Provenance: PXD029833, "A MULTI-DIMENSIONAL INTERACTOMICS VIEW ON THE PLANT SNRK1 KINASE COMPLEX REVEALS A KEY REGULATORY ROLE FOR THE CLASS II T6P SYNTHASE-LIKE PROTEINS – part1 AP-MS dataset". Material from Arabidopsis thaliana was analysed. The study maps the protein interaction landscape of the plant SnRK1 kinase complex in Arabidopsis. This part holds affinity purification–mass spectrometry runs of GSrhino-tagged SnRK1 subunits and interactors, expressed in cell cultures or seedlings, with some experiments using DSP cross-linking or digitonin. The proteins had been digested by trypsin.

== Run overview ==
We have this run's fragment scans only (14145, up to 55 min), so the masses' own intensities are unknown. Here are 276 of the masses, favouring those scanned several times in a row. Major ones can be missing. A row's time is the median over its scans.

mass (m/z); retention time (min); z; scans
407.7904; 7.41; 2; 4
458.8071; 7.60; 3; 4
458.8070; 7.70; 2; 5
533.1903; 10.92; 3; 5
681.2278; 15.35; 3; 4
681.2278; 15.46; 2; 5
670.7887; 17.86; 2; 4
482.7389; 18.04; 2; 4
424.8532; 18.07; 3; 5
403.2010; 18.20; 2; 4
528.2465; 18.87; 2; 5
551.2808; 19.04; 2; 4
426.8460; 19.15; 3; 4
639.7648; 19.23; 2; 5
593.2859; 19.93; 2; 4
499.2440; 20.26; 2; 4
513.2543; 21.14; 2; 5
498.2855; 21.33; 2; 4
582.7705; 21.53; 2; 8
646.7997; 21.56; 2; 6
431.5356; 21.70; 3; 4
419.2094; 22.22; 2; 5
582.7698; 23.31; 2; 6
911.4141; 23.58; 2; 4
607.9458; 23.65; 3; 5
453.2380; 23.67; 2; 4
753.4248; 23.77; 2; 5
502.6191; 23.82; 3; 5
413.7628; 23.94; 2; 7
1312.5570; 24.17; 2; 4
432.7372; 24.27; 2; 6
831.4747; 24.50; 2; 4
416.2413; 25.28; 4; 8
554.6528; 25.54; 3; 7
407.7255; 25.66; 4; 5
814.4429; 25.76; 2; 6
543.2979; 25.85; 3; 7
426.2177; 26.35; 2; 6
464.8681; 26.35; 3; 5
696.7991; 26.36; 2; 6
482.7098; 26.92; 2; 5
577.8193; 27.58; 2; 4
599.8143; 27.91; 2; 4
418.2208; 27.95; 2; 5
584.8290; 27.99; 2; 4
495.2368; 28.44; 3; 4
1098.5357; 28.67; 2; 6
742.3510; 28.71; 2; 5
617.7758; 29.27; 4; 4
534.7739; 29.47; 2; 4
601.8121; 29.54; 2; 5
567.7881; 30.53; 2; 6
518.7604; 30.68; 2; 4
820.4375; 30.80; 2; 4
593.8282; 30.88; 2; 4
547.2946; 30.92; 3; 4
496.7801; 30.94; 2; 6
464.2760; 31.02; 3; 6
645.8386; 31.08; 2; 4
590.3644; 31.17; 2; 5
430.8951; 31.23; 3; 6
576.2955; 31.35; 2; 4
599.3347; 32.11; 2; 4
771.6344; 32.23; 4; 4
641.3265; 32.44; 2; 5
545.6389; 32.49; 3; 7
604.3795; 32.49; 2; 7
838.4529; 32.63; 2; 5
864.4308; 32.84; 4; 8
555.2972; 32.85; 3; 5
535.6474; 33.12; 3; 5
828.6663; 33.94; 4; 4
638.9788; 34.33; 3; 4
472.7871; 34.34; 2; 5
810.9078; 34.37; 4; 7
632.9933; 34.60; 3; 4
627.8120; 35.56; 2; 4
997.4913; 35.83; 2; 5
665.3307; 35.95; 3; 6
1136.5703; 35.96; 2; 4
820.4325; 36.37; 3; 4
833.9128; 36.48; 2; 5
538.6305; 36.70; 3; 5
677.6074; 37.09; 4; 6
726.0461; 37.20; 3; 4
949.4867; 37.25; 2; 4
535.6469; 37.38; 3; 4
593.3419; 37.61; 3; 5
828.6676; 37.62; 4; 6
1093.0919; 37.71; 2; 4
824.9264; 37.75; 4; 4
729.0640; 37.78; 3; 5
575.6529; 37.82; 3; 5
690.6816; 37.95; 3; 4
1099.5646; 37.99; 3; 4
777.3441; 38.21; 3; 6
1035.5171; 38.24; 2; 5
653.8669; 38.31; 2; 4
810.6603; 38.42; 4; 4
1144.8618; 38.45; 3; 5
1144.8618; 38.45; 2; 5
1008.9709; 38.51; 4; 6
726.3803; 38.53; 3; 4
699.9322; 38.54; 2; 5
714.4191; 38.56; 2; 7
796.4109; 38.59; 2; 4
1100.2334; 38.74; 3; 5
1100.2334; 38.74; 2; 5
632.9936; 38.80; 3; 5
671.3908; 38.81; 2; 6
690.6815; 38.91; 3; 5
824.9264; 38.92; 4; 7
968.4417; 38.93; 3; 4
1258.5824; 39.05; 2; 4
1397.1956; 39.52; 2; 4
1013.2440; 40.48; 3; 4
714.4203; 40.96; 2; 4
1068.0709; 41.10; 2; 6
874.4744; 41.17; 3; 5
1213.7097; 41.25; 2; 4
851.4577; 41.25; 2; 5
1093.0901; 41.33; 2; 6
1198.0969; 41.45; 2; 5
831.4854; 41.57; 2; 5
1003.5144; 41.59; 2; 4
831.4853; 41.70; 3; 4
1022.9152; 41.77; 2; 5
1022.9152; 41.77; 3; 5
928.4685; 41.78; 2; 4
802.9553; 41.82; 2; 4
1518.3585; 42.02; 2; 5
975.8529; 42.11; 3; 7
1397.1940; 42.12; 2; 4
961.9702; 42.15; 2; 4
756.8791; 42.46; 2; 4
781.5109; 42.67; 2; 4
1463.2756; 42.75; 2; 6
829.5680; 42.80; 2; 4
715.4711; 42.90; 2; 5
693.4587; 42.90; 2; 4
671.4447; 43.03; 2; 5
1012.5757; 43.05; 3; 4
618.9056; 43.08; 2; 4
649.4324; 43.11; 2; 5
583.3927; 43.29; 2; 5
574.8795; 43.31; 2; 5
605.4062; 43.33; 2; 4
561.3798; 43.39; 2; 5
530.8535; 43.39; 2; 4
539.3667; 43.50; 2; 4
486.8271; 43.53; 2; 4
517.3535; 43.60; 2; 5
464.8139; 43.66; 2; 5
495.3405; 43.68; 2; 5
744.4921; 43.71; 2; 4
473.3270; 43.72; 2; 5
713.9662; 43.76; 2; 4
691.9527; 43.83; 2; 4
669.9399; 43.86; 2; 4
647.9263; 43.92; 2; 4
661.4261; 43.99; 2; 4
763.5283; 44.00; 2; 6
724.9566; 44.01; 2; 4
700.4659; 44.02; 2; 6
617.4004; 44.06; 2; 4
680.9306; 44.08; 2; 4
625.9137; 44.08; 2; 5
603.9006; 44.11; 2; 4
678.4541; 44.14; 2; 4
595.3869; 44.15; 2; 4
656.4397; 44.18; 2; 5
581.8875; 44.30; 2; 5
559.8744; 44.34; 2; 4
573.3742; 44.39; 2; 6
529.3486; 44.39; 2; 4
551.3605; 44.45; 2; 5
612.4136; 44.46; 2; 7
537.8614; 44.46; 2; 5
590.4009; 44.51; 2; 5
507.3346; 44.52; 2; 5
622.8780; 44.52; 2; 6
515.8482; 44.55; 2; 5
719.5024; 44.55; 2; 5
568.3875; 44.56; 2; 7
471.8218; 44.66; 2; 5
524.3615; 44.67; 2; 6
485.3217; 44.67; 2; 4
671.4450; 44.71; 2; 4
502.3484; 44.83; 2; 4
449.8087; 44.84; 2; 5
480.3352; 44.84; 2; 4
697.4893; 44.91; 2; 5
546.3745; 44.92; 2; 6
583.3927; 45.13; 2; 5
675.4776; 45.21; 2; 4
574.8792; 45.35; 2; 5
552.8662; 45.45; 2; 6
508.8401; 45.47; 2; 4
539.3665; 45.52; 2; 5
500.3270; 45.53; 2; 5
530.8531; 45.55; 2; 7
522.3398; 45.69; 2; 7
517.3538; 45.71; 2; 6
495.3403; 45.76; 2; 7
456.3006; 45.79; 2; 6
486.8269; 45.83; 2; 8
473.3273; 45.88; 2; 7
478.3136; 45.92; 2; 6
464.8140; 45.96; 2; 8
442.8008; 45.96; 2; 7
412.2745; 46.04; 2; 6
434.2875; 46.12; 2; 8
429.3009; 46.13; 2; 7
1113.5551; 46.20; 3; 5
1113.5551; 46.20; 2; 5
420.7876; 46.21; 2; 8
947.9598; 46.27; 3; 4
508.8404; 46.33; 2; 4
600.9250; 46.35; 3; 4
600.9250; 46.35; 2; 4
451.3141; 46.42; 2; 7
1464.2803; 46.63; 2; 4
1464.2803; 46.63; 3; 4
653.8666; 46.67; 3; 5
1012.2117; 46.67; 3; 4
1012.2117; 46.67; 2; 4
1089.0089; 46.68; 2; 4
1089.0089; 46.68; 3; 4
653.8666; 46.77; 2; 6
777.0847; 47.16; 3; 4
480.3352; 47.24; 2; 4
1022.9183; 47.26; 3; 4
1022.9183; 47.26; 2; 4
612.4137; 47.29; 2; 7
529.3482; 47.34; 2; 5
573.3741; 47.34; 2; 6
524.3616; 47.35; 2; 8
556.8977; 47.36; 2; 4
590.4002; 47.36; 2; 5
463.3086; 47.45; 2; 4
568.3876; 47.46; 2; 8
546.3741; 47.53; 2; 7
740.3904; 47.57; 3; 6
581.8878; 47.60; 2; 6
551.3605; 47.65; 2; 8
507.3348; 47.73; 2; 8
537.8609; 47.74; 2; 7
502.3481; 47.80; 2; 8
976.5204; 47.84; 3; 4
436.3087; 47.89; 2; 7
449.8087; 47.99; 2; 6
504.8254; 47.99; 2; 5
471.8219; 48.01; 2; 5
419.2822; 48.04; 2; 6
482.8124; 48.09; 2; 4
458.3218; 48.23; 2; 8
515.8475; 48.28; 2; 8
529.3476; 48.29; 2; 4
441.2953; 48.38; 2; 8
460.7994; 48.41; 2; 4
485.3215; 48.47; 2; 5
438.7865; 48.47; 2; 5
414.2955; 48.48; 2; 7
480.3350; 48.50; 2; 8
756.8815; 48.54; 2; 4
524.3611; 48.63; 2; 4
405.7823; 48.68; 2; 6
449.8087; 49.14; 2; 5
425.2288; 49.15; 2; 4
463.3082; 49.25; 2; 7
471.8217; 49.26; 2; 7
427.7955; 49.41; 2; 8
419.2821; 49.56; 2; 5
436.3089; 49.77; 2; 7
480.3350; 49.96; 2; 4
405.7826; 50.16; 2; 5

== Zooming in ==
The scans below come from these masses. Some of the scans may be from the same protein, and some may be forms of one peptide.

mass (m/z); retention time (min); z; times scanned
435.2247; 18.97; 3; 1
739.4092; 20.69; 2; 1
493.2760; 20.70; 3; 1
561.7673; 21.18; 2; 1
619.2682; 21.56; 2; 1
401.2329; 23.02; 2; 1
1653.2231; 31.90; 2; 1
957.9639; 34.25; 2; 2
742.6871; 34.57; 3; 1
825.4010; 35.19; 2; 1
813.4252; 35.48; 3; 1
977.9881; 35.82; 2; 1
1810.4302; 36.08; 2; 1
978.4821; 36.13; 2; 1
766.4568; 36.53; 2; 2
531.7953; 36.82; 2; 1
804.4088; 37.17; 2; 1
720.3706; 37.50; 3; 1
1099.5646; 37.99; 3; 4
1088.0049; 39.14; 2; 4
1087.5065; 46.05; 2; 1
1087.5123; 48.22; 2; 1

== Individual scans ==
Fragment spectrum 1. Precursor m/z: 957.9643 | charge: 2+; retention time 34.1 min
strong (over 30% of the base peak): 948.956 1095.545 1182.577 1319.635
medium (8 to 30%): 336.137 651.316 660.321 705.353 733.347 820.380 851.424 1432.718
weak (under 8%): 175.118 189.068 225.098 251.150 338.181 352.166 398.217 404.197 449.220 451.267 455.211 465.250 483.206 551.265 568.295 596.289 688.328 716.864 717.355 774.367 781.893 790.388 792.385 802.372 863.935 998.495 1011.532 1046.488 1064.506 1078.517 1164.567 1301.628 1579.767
Matched peaks: y1 +R at 175.118, y2 +Y at 338.181, y3 +I at 451.267, y7 at 851.424, y8 +F at 998.495, y9 +P at 1095.545, y10 +S at 1182.577, y11 +H at 1319.635, y11(2+) at 660.321, y12 +L at 1432.718, y12(2+) at 716.864, y14(2+) +FF at 863.935, b2 +MG at 189.068, b3 +F at 336.137, b4 +F at 483.206, b5 +L at 596.289, b6 +H at 733.347, b7 +S at 820.380, b9 +PF at 1064.506, y9-NH3 at 1078.517, y10-H2O at 1164.567, y11-H2O at 1301.628, y11-H2O(2+) at 651.316, b7-H2O at 802.372, b9-H2O at 1046.488, a4 at 455.211, a5 at 568.295, a6 at 705.353, a7 at 792.385, parent-H2O(2+) at 948.956, int HS at 225.098, int LH at 251.150, int GFF at 352.166, int FLH at 398.217, int GFFL at 465.250
Call: MGFFLHSPFPSSEIYR
How sure: 0.99

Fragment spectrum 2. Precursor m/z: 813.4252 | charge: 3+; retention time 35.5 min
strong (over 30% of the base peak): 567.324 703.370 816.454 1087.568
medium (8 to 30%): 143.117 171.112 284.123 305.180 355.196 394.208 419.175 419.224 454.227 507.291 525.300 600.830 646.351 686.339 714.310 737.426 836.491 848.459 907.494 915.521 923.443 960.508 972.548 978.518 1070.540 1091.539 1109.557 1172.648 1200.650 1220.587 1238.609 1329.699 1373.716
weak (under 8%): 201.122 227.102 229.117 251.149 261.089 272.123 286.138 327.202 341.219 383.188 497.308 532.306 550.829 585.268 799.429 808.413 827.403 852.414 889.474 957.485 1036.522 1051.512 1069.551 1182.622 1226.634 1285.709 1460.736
Matched peaks: y3 +GTK at 305.180, y4 +N at 419.224, y5 +L at 532.306, y6 +N at 646.351, y7 +G at 703.370, y8 +L at 816.454, y9 +V at 915.521, y10 +G at 972.548, y11 +N(+0.98) at 1087.568, y12 +L at 1200.650, y12(2+) at 600.830, y13 +E at 1329.699, y14 +M at 1460.736, y19(2+) at 957.485, b2 +GL at 171.112, b6 at 525.300, b9 +PAD at 808.413, b10 +V at 907.494, b11 +A at 978.518, b12 +M at 1109.557, b13 +E at 1238.609, y7-NH3 at 686.339, y8-NH3 at 799.429, y11-H2O at 1069.551, y11-NH3 at 1070.540, b5-H2O at 394.208, b6-H2O at 507.291, b10-H2O at 889.474, b11-H2O at 960.508, b12-H2O at 1091.539, b13-H2O at 1220.587, a2 at 143.117, a6 at 497.308, int LS at 201.122, int LN(+0.98) at 229.117, int ME at 261.089, int N(+0.98)GV at 272.123, int PAD at 284.123, int ADV at 286.138, int GVLG at 327.202, int LSGP at 355.196, int PADV at 383.188, int PADVA at 454.227, int PADVAM at 585.268
Call: GLSGPLPADVAMELN(+0.98)GVLGNLNGTK
How sure: 0.99

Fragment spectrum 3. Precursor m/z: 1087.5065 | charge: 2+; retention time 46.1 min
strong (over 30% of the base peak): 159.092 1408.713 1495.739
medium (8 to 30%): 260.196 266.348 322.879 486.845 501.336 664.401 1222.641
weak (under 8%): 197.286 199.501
Matched peaks: y2 +LK at 260.196, y4 +LQ at 501.336, y5 +Y at 664.401, y10 at 1222.641, y11 +W at 1408.713, y12 +S at 1495.739, imm W at 159.092
Call: NGSWSFSWDQDSLYLQLK
How sure: 0.90

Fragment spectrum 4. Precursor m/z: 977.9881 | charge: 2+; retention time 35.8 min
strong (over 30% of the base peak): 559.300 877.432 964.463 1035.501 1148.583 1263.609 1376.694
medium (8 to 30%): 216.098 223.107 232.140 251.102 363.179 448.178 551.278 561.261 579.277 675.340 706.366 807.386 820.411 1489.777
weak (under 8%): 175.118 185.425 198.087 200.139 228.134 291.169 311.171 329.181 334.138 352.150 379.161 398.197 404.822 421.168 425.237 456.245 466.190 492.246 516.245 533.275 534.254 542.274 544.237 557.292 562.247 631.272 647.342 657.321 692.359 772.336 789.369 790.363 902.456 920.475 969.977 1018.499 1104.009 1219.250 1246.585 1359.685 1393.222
Matched peaks: y1 +R at 175.118, y2 +G at 232.140, y3 +M at 363.179, y5 +PV at 559.300, y6 +F at 706.366, y7 +N at 820.411, y8 +G at 877.432, y9 +S at 964.463, y10 +A at 1035.501, y11 +L at 1148.583, y12 +D at 1263.609, y13 +L at 1376.694, y14 +L at 1489.777, b2 +SY at 251.102, b3 +T at 352.150, b4 +N at 466.190, b5 +L at 579.277, b6 +L at 692.359, b7 +D at 807.386, b8 +L at 920.475, y5-NH3 at 542.274, y12-NH3 at 1246.585, b3-H2O at 334.138, b4-H2O at 448.178, b5-H2O at 561.261, b5-NH3 at 562.247, b7-H2O at 789.369, b7-NH3 at 790.363, b8-H2O at 902.456, a2 at 223.107, a5 at 551.278, int TN-H2O at 198.087, int NL-CO at 200.139, int TN at 216.098, int NL at 228.134, int TNL-H2O at 311.171, int TNL at 329.181, int YTN at 379.161, int NLLD at 456.245, int YTNL at 492.246
Call: SYTNLLDLASGNFPVMGR
How sure: 0.99

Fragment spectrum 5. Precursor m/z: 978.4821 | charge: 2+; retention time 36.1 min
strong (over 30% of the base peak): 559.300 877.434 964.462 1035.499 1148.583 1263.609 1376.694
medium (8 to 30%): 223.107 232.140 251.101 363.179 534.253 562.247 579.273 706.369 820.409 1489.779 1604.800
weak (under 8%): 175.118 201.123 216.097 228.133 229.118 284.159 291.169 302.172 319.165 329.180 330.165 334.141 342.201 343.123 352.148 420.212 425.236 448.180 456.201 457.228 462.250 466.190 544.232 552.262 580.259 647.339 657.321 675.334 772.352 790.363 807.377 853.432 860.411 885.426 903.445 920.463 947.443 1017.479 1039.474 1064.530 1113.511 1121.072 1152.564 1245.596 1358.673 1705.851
Against scan 4, this peptide measures about 0.99 Da heavier. Recurring here: that scan's y7, y8, y9, y10, y11, y12, y13 and y14. Shifted by that mass: that scan's b5 to 580.259.
Matched peaks: y1 +R at 175.118, y2 +G at 232.140, y3 +M at 363.179, y4 +V at 462.250, y5 +P at 559.300, y6 +F at 706.369, y7 +N at 820.409, y8 +G at 877.434, y9 +S at 964.462, y10 +A at 1035.499, y11 +L at 1148.583, y12 +D at 1263.609, y13 +L at 1376.694, y14 +L at 1489.779, y15 +N(+0.98) at 1604.800, y16 +T at 1705.851, y16(2+) at 853.432, b2 +SY at 251.101, b3 +T at 352.148, b5 +N(+0.98)L at 580.259, y8-NH3 at 860.411, y9-NH3 at 947.443, y12-H2O at 1245.596, y13-H2O at 1358.673, b3-H2O at 334.141, b5-H2O at 562.247, b6-H2O at 675.334, b7-H2O at 790.363, b8-H2O at 903.445, a2 at 223.107, a5 at 552.262, int N(+0.98)L-CO at 201.123, int ASG at 216.097, int N(+0.98)L at 229.118, int LASG at 329.180, int TN(+0.98)L at 330.165, int N(+0.98)LL at 342.201, int N(+0.98)LLD at 457.228
Call: SYTN(+0.98)LLDLASGNFPVMGR
How sure: 0.85
Lower-ranked matches: anything else 0.15

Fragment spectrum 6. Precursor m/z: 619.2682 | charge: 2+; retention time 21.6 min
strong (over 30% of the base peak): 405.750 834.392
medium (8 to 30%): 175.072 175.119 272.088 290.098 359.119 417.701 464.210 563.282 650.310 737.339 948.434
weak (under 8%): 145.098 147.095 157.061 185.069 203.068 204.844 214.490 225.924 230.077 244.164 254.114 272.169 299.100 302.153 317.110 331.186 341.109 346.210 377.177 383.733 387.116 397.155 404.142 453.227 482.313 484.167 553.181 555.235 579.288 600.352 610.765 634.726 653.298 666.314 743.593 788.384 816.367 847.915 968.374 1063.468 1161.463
Matched peaks: y1 +R at 175.119, y3 +SD at 377.177, y4 +S at 464.210, y5 +V at 563.282, y6 +S at 650.310, y7 +S at 737.339, y8 +P at 834.392, y8(2+) at 417.701, y9 +N at 948.434, y10 +D at 1063.468, b2 +SS at 175.072, b3 +D at 290.098, b4 +N at 404.142, b2-H2O at 157.061, b3-H2O at 272.088, b4-NH3 at 387.116, b5-NH3 at 484.167, parent-NH3(2+) at 610.765, int SD at 203.068, int DN at 230.077, int SDN-H2O at 299.100, int SDN at 317.110
Call: SSDNPSSVSSDR
How sure: 0.99

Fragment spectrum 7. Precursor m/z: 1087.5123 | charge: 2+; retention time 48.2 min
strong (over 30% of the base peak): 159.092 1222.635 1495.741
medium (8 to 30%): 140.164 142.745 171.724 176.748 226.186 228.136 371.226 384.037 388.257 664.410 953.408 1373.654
Same precursor as scan 3, but 2 min later. Shared peaks include that scan's y5, y10 and y12.
Matched peaks: y3 +QLK at 388.257, y5 +YL at 664.410, y10 at 1222.635, y12 +SW at 1495.741, y3-NH3 at 371.226, imm W at 159.092
Call: NGSWSFSWDQDSLYLQLK
How sure: 0.60
Lower-ranked matches: anything else 0.40

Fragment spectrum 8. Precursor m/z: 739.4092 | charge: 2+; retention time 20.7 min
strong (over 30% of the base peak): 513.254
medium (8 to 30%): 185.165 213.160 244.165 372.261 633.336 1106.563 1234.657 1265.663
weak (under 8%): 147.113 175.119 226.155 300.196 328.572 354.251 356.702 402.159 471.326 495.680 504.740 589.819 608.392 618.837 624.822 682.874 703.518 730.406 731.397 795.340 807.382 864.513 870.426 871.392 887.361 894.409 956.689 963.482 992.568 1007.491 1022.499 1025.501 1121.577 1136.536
Matched peaks: y1 +K at 147.113, y2 +P at 244.165, y3 +K at 372.261, y4 +V at 471.326, y5 +H at 608.392, y7 +QQ at 864.513, y8 +Q at 992.568, y10(2+) +GE at 589.819, y11 +S at 1265.663, y11(2+) at 633.336, y12(2+) +V at 682.874, b2 +LV at 213.160, b3 +S at 300.196, b8 at 870.426, b9 +H at 1007.491, b10 +V at 1106.563, b11 +K at 1234.657, y2-H2O at 226.155, y3-H2O at 354.251, y11-NH3(2+) at 624.822, a2 at 185.165, parent-H2O(2+) at 730.406
Call: LVSGEQQQHVKPK
How sure: 0.99

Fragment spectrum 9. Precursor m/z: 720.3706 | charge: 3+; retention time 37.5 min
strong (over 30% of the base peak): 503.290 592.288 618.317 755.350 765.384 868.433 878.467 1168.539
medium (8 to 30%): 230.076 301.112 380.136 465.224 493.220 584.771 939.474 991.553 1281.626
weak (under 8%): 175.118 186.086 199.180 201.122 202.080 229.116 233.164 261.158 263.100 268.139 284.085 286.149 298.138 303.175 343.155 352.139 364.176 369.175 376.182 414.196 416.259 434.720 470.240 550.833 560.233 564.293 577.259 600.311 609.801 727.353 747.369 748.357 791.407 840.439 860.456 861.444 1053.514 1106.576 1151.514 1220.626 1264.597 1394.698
Matched peaks: y1 +R at 175.118, y2 +Q at 303.175, y3 +L at 416.259, y4 +S at 503.290, y5 +D at 618.317, y6 +F at 765.384, y7 +L at 878.467, y8 +I at 991.553, y9 +D at 1106.576, y10 +N at 1220.626, b3 +(-17.03)-QMH at 380.136, b4 +I at 493.220, b5 +V at 592.288, b6 +Y at 755.350, b7 +L at 868.433, b7(2+) at 434.720, b8 +A at 939.474, b8(2+) at 470.240, b9 +N at 1053.514, b10 +D at 1168.539, b10(2+) at 584.771, b11 +I at 1281.626, b12 +L at 1394.698, y2-NH3 at 286.149, y5-H2O at 600.311, y6-H2O at 747.369, y6-NH3 at 748.357, y7-H2O at 860.456, y7-NH3 at 861.444, b6-H2O(2+) at 369.175, b10-NH3 at 1151.514, b11-NH3 at 1264.597, a3 at 352.139, a4 at 465.224, a5 at 564.293, a6 at 727.353, a7 at 840.439, int AN at 186.086, int SL at 201.122, int ND-CO at 202.080, int DI at 229.116, int ND at 230.076, int LF-CO at 233.164, int LF at 261.158, int FD at 263.100, int AND at 301.112, int LFD at 376.182, int LAND at 414.196
Call: (-17.03)-QMHIVYLANDILFDSLQR
How sure: 0.99

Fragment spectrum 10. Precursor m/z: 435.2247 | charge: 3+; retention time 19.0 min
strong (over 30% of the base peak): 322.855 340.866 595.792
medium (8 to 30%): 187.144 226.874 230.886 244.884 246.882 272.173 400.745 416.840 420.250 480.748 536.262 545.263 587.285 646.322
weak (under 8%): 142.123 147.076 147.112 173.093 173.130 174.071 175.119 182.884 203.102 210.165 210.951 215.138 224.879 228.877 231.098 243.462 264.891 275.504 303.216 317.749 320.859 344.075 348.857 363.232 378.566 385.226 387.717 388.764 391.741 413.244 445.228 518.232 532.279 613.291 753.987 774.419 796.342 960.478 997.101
Matched peaks: y1 +K at 147.112, y2 +R at 303.216, y4 +ND at 532.279, y5 +N at 646.322, y6 +K at 774.419, y6(2+) at 387.717, y7(2+) +D at 445.228, y8 +A at 960.478, y8(2+) at 480.748, y9(2+) +E at 545.263, y10(2+) +T at 595.792, b2 +IT at 215.138, y9-H2O(2+) at 536.262, y10-NH3(2+) at 587.285, a2 at 187.144
Call: ITEADKNNDRK
How sure: 0.99

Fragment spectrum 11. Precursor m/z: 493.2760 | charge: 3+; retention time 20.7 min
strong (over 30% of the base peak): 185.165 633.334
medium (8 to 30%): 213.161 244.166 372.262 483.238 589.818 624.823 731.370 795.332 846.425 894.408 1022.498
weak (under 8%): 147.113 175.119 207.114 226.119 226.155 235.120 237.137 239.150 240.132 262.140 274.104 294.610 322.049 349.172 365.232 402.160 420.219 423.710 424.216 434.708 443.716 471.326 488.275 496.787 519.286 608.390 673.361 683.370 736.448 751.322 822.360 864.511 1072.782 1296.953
Same neutral mass as scan 8, in a different charge state and at about the same time. Shared peaks include that scan's y1, y2, y3, y4, y5, y7, y10(2+) and y11(2+).
Matched peaks: y1 +K at 147.113, y2 +P at 244.166, y3 +K at 372.262, y4 +V at 471.326, y5 +H at 608.390, y6 +Q at 736.448, y7 +Q at 864.511, y8(2+) +Q at 496.787, y10(2+) +GE at 589.818, y11(2+) +S at 633.334, b2 +LV at 213.161, y2-H2O at 226.155, y8-NH3(2+) at 488.275, y11-NH3(2+) at 624.823, a2 at 185.165, int HV at 237.137, int SGE at 274.104, int HVK at 365.232, int SGEQ at 402.160
Call: LVSGEQQQHVKPK
How sure: 0.99

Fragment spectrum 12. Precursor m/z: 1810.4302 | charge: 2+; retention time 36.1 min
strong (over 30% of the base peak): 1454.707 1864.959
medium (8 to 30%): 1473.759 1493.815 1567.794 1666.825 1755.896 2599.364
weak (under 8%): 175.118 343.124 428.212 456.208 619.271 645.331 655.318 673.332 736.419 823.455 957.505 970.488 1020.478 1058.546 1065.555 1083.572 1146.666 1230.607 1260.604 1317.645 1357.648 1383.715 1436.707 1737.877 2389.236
Matched peaks: y1 +R at 175.118, y8 at 957.505, y9 +T at 1058.546, y11 +SD at 1260.604, y12 +P at 1357.648, y13 +P at 1454.707, y14 +I at 1567.794, y17 +PTV at 1864.959, b7 at 673.332, b10 +PYS at 1020.478, b12 +PL at 1230.607, b13 +S at 1317.645, b17 at 1755.896, y13-H2O at 1436.707, b7-H2O at 655.318, b17-H2O at 1737.877
Call: MQIGSGVPYSPLSPLDIPTVIPPSDTPQSEVLER
How sure: 0.90

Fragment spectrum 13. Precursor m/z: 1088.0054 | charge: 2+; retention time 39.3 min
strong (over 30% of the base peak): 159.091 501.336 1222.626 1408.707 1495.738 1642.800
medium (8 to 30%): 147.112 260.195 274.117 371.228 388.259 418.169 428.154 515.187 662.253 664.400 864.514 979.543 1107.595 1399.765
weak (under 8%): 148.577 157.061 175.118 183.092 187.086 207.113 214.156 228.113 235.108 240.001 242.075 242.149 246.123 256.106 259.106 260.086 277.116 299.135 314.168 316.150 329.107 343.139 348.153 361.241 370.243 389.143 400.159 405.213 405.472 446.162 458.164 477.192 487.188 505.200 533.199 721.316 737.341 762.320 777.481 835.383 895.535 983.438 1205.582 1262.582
Relative to scan 3, this peptide measures about 1.00 Da heavier. Recurring here: scan 3's y2, y4, y5, y10, y11 and y12.
Matched peaks: y1 +K at 147.112, y2 +L at 260.195, y3 +Q at 388.259, y4 +L at 501.336, y5 +Y at 664.400, y6 +L at 777.481, y7 +S at 864.514, y8 +D at 979.543, y9 +Q at 1107.595, y10 +D at 1222.626, y11 +W at 1408.707, y12 +S at 1495.738, y13 +F at 1642.800, b3 +N(+0.98)GS at 260.086, b4 +W at 446.162, b5 +S at 533.199, y3-H2O at 370.243, y3-NH3 at 371.228, b3-H2O at 242.075, b4-H2O at 428.154, b5-H2O at 515.187, b6-H2O at 662.253, a4 at 418.169, a5 at 505.200, int SF-CO at 207.113, int SF at 235.108, int LQ at 242.149, int SW-CO at 246.123, int SW-H2O at 256.106, int SW at 274.117, int DSL at 316.150, int SWD at 389.143, int YLQ at 405.213, imm W at 159.091
Call: N(+0.98)GSWSFSWDQDSLYLQLK
How sure: 0.99

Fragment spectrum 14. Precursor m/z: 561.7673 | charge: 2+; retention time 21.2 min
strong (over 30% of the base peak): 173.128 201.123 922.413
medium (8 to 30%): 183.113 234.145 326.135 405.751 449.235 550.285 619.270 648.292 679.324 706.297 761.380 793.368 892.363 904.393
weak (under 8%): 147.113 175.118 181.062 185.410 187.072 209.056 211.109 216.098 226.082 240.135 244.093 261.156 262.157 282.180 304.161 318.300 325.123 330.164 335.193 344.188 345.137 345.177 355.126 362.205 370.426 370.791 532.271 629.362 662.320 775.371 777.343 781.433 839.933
Matched peaks: y1 +K at 147.113, y2 +S at 234.145, y3 +Q at 362.205, y4 +S at 449.235, y5 +T at 550.285, y6 +E at 679.324, y7 +N at 793.368, y8 +E at 922.413, b2 +SI at 201.123, b3 +E at 330.164, y3-H2O at 344.188, y3-NH3 at 345.177, y5-H2O at 532.271, y8-H2O at 904.393, b2-H2O at 183.113, a2 at 173.128, int SQ at 216.098, int EN-H2O at 226.082, int EN at 244.093, int NET at 345.137
Call: SIENETSQSK
How sure: 0.99

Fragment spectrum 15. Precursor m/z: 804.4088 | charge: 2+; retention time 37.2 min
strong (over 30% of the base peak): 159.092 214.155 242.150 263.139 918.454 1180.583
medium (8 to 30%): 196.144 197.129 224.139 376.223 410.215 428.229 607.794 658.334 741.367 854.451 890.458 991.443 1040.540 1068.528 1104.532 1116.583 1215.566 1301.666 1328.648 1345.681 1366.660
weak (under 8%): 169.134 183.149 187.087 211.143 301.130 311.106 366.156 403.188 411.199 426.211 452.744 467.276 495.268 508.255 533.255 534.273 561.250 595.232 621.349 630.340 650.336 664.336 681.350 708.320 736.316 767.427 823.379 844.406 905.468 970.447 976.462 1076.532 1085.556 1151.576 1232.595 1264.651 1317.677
Matched peaks: y2 +PF at 263.139, y3 +L at 376.223, y6 +HYM(+15.99) at 823.379, y7 +F at 970.447, y9 +PL at 1180.583, y10 +W at 1366.660, b2 +QI at 242.150, b3 +W at 428.229, b8 at 1085.556, b9 +M(+15.99) at 1232.595, b10 +L at 1345.681, y9-CH4SO at 1116.583, b2-H2O at 224.139, b3-H2O at 410.215, b3-NH3 at 411.199, b4-NH3 at 508.255, b6-H2O at 767.427, b7-NH3 at 905.468, b7-H2O(2+) at 452.744, b8-NH3 at 1068.528, b8-H2O(2+) at 534.273, b9-NH3 at 1215.566, b9-H2O(2+) at 607.794, b10-NH3 at 1328.648, b10-H2O(2+) at 664.336, a2 at 214.155, a10 at 1317.677, int PL-CO at 183.149, int PL at 211.143, int HY at 301.130, int YM(+15.99) at 311.106, int PLFH at 495.268, int HYM(+15.99)L at 561.250, int FHYM(+15.99) at 595.232, int PLFHY at 658.334, imm W at 159.092
Call: QIWPLFHYM(+15.99)LPF
How sure: 0.99

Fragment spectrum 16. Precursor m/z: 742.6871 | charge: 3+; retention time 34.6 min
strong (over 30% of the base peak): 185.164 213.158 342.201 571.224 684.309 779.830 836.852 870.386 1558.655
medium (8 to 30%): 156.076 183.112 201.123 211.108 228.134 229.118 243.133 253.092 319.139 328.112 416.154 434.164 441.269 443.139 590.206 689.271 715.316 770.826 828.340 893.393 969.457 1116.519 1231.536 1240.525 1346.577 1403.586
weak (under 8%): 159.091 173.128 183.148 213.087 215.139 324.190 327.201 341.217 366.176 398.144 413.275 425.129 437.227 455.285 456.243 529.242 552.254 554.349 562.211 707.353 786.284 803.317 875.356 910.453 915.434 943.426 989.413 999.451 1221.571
Matched peaks: y1 +H at 156.076, y2 +Y at 319.139, y3 +D at 434.164, y4 +H at 571.224, y5 +I at 684.309, y6 +W at 870.386, y7 +V at 969.457, y8 +F at 1116.519, y10 +DD at 1346.577, y12 +PD at 1558.655, y12(2+) at 779.830, y13(2+) +N at 836.852, y14(2+) +I at 893.393, b2 +VI at 213.158, b3 +E at 342.201, b4 +V at 441.269, b5 +I at 554.349, y3-H2O at 416.154, y12-H2O(2+) at 770.826, y13-NH3(2+) at 828.340, b3-H2O at 324.190, a2 at 185.164, a4 at 413.275, int EV-CO at 201.123, int EV-H2O at 211.108, int PD at 213.087, int IE-CO at 215.139, int IN at 228.134, int EV at 229.118, int IE at 243.133, int HD at 253.092, int VIN at 327.201, int PDD at 328.112, int IHD at 366.176, int WIH at 437.227, int PDDD at 443.139, int IEVI at 455.285, int EVIN at 456.243, int IHDY at 529.242, int WIHD at 552.254, int PDDDF at 590.206, int PDDDFV at 689.271, imm W at 159.091
Call: VIEVINPDDDFVWIHDYH
How sure: 0.99

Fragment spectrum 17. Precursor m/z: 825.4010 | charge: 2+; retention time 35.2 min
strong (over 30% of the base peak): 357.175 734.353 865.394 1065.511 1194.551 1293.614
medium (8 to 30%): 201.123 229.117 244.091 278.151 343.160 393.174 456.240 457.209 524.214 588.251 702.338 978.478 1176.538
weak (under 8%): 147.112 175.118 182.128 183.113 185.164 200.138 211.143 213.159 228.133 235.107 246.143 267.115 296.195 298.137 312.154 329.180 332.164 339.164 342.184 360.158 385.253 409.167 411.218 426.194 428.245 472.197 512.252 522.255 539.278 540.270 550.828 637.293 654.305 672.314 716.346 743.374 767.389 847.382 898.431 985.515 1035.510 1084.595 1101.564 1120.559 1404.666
Matched peaks: y1 +K at 147.112, y2 +M at 278.151, y3 +D at 393.174, y4 +M at 524.214, y5 +L at 637.293, y6 +P at 734.353, y7 +M at 865.394, y8 +L at 978.478, y9 +S at 1065.511, y10 +E at 1194.551, y11 +V at 1293.614, b2 +ID at 229.117, b3 +Q at 357.175, b4 +V at 456.240, b6 +ES at 672.314, y6-H2O at 716.346, y7-H2O at 847.382, y10-H2O at 1176.538, y12-NH3 at 1404.666, y12-H2O(2+) at 702.338, b3-H2O at 339.164, b6-H2O at 654.305, b7-H2O at 767.389, b8-H2O at 898.431, a2 at 201.123, a3 at 329.180, a4 at 428.245, int QV-CO at 200.138, int PL at 211.143, int QV at 228.133, int DQ at 244.091, int SLM at 332.164, int LMP at 342.184, int DQV at 343.160, int LMD at 360.158, int PLMD at 457.209, int PLMDM at 588.251
Call: IDQVESLMPLMDMK
How sure: 0.99

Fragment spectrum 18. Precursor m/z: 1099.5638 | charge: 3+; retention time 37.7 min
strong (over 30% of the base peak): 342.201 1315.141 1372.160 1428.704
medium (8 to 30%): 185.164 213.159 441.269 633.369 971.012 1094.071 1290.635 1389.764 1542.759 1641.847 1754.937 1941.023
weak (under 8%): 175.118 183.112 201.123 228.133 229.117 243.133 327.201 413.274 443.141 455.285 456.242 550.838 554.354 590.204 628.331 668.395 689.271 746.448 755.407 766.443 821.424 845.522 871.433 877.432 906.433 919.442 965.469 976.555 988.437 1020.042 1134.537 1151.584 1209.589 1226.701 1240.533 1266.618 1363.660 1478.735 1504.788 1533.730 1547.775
Against scan 16, the neutral mass is about 1070.63 Da heavier. Recurring here: that scan's b2, b3, b4 and b5. Moved by the same mass: scan 16's y1 to 1226.701 (y10 here), y2 to 1389.764 (y11 here), y3 to 1504.788 (y12 here), y4 to 1641.847 (y13 here), y5 to 1754.937 (y14 here).
Matched peaks: y1 +R at 175.118, y5 at 633.369, y6 +L at 746.448, y7 +V at 845.522, y8 +M at 976.555, y10 +HL at 1226.701, y11 +Y at 1389.764, y12 +D at 1504.788, y13 +H at 1641.847, y13(2+) at 821.424, y14 +I at 1754.937, y15 +W at 1941.023, y15(2+) at 971.012, y17(2+) +FV at 1094.071, y18(2+) +D at 1151.584, y20(2+) +DD at 1266.618, y21(2+) +P at 1315.141, y22(2+) +N at 1372.160, y23(2+) +I at 1428.704, b2 +VI at 213.159, b3 +E at 342.201, b4 +V at 441.269, b5 +I at 554.354, b6 +N at 668.395, y22-NH3(2+) at 1363.660, a2 at 185.164, a4 at 413.274, int EV-CO at 201.123, int IN at 228.133, int EV at 229.117, int IE at 243.133, int VIN at 327.201, int PDDD at 443.141, int IEVI at 455.285, int EVIN at 456.242, int PDDDF at 590.204, int PDDDFV at 689.271
Call: VIEVINPDDDFVWIHDYHLMVLPTFLR
How sure: 0.99

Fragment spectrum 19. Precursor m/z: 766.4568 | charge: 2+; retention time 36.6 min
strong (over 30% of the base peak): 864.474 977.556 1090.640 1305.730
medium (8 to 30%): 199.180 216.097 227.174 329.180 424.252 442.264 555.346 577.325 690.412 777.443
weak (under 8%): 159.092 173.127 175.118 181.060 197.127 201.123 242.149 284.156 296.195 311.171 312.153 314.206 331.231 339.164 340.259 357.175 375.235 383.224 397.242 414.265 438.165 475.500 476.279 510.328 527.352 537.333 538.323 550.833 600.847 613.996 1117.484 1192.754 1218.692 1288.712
Matched peaks: y1 +R at 175.118, y3 +SL at 375.235, y4 +T at 476.279, y5 +T at 577.325, y6 +L at 690.412, y7 +S at 777.443, y8 +S at 864.474, y9 +I at 977.556, y10 +I at 1090.640, y11 +Q at 1218.692, y12 +S at 1305.730, b2 +LI at 227.174, b3 +S at 314.206, b4 +Q at 442.264, b5 +I at 555.346, y11-H2O(2+) at 600.847, y12-NH3 at 1288.712, b3-H2O at 296.195, b4-H2O at 424.252, b5-H2O at 537.333, b5-NH3 at 538.323, a2 at 199.180, a5 at 527.352, int IS-CO at 173.127, int IS at 201.123, int SQ at 216.097, int QI at 242.149, int ISQ-H2O at 311.171, int ISQ at 329.180
Call: LISQIISSLTTSLR
How sure: 0.99

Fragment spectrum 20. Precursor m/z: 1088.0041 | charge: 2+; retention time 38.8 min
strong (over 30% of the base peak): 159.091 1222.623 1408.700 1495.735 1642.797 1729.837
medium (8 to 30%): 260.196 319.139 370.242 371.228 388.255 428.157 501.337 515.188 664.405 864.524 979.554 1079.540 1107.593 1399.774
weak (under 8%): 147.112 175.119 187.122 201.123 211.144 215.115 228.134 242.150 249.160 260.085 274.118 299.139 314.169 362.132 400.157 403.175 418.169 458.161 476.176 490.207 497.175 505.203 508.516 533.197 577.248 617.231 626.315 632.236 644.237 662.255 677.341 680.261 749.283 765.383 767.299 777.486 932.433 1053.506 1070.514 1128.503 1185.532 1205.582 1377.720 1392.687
The same precursor as scan 13 and at about the same time. The peaks in common include scan 13's y6, y7, y8, y9, y10, y11, y12 and y13.
Matched peaks: y1 +K at 147.112, y2 +L at 260.196, y3 +Q at 388.255, y4 +L at 501.337, y5 +Y at 664.405, y6 +L at 777.486, y7 +S at 864.524, y8 +D at 979.554, y9 +Q at 1107.593, y10 +D at 1222.623, y11 +W at 1408.700, y12 +S at 1495.735, y13 +F at 1642.797, y14 +S at 1729.837, b3 +N(+0.98)GS at 260.085, b5 +WS at 533.197, b6 +F at 680.261, b7 +S at 767.299, y3-H2O at 370.242, y3-NH3 at 371.228, y10-NH3 at 1205.582, b4-H2O at 428.157, b5-H2O at 515.188, b6-H2O at 662.255, b7-H2O at 749.283, a5 at 505.203, int SL at 201.123, int LQ at 242.150, int SW at 274.118, int GSWS at 418.169, imm W at 159.091
Call: N(+0.98)GSWSFSWDQDSLYLQLK
How sure: 0.98

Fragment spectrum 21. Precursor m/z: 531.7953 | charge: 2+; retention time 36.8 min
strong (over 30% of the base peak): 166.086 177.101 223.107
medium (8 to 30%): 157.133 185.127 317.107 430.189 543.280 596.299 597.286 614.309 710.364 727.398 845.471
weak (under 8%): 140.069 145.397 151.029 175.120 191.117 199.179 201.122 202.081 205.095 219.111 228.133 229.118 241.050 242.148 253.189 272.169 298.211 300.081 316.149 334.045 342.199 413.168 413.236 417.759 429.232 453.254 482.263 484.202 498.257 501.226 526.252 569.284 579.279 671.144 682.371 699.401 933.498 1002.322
Matched peaks: y1 +F at 166.086, y2 +G at 223.107, b2 +AL at 185.127, b3 +L at 298.211, b6 +NSD at 614.309, b7 +L at 727.398, y2-H2O at 205.095, b5-NH3 at 482.263, b6-H2O at 596.299, b6-NH3 at 597.286, b7-NH3 at 710.364, a2 at 157.133, a7 at 699.401, int DL-CO at 201.122, int NS at 202.081, int LN at 228.133, int DL at 229.118, int SDL at 316.149, int NSD at 317.107, int DLI at 342.199, int SDLI at 429.232, int LNSD at 430.189
Call: ALLNSDLIGF
How sure: 0.99

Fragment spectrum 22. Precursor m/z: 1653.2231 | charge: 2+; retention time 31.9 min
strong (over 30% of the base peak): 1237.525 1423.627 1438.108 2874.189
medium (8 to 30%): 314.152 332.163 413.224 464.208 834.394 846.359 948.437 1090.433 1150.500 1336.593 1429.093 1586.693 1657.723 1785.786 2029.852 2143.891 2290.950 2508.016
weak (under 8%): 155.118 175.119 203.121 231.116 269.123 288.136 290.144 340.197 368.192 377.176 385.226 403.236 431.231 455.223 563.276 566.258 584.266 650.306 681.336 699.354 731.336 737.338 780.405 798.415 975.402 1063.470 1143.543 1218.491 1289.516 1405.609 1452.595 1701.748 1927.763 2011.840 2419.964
Compared with scan 6, this peptide measures about 2067.91 Da heavier. Shared peaks include scan 6's y3, y4, y5, y6, y7, y8, y9 and y10.
Matched peaks: y1 +R at 175.119, y2 +D at 290.144, y3 +S at 377.176, y4 +S at 464.208, y5 +V at 563.276, y6 +S at 650.306, y7 +S at 737.338, y8 +P at 834.394, y9 +N at 948.437, y10 +D at 1063.470, y11 +S at 1150.500, y12 +S at 1237.525, y13 +V at 1336.593, y14 +S at 1423.627, y15 +Y at 1586.693, y16 +A at 1657.723, y17 +Q at 1785.786, y19 +ED at 2029.852, y23 at 2508.016, y27(2+) at 1438.108, b2 +VM at 231.116, b3 +T at 332.163, b4 +V at 431.231, b7 +PGN at 699.354, b8 +V at 798.415, y19-H2O at 2011.840, y27-H2O(2+) at 1429.093, b3-H2O at 314.152, b4-H2O at 413.224, b7-H2O at 681.336, b8-H2O at 780.405, b11-H2O at 1143.543, b16-H2O at 1701.748, a2 at 203.121, a4 at 403.236, int PGN at 269.123, int VPGN at 368.192, int PGNVS at 455.223, int PGNVSE at 584.266
Call: VMTVPGNVSEFDEDQAYSVSSDNPSSVSSDR
How sure: 0.99

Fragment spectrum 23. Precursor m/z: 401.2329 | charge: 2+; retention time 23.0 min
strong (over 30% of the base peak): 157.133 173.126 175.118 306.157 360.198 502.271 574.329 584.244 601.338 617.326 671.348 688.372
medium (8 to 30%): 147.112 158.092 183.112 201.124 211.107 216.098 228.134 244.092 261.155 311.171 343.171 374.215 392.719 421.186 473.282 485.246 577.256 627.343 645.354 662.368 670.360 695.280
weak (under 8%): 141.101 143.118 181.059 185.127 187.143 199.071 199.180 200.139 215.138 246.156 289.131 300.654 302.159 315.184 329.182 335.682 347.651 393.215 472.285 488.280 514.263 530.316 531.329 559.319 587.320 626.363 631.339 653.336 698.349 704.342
Matched peaks: y1 +R at 175.118, y2 +A at 246.156, y3 +N at 360.198, y4 +I at 473.282, y5 +T at 574.329, y6 +N at 688.372, b2 +IN at 228.134, b3 +T at 329.182, b6 +INA at 627.343, y1-NH3 at 158.092, y3-NH3 at 343.171, y6-H2O at 670.360, y6-NH3 at 671.348, y6-H2O(2+) at 335.682, b2-NH3 at 211.107, b3-H2O at 311.171, a2 at 200.139, parent-NH3(2+) at 392.719, int TI-CO at 187.143, int TI at 215.138, int NT at 216.098
Call: INTINAR
How sure: 0.99

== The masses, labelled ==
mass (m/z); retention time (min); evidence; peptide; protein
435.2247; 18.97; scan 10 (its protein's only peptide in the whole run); ITEADKNNDRK; Large ribosomal subunit protein mL46 (Q9MA21) (rests on one peptide)
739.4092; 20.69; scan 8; LVSGEQQQHVKPK; APUM24
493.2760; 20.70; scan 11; LVSGEQQQHVKPK; APUM24
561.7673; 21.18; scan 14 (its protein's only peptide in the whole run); SIENETSQSK; hypothetical protein (A0A7G2ERR2) (rests on one peptide)
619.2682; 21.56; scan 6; SSDNPSSVSSDR; TPS7
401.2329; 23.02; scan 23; INTINAR; hypothetical protein (A0A7G2FG86)
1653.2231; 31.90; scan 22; VMTVPGNVSEFDEDQAYSVSSDNPSSVSSDR; TPS7
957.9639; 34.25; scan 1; MGFFLHSPFPSSEIYR; TPS7
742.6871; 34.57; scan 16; VIEVINPDDDFVWIHDYH; TPS7
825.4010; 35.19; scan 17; IDQVESLMPLMDMK; SAP130A
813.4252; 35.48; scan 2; GLSGPLPADVAMELN(+0.98)GVLGNLNGTK; SWAP1
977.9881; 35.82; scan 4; SYTNLLDLASGNFPVMGR; TPS7
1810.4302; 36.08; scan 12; MQIGSGVPYSPLSPLDIPTVIPPSDTPQSEVLER; SWAP1
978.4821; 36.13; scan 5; SYTN(+0.98)LLDLASGNFPVMGR; TPS7
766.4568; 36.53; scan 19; LISQIISSLTTSLR; TUBA5
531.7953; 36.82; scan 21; ALLNSDLIGF; TPS7 (or a close relative)
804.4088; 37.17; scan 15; QIWPLFHYM(+15.99)LPF; TPS7
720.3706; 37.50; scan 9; (-17.03)-QMHIVYLANDILFDSLQR; SWAP1
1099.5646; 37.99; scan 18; VIEVINPDDDFVWIHDYHLMVLPTFLR; TPS7
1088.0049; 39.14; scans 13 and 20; N(+0.98)GSWSFSWDQDSLYLQLK; TPS7
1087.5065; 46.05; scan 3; NGSWSFSWDQDSLYLQLK; TPS7
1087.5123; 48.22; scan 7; NGSWSFSWDQDSLYLQLK (uncertain); TPS7, if the peptide is right

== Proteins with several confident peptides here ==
- Scans 1, 3, 4, 5, 6, 13, 15, 16, 18, 20, 21 and 22: 9 peptides of Probable alpha,alpha-trehalose-phosphate synthase [UDP-forming] 7 (TPS7, Q9LMI0). These scans cover residues 5-22, 30-60, 76-93, 151-162, 189-215, 223-238 and 249-258 of its 851 residues. 1 of the peptides could also come from a close relative. Scan 7 may belong here too.
- Scans 2, 9 and 12: 3 peptides of SUPPRESSOR-OF-WHITE-APRICOT/SURP RNA-binding domain containing protein 1 (SWAP1, O49570). These scans cover residues 262-286, 323-340 and 506-539 of its 650 residues.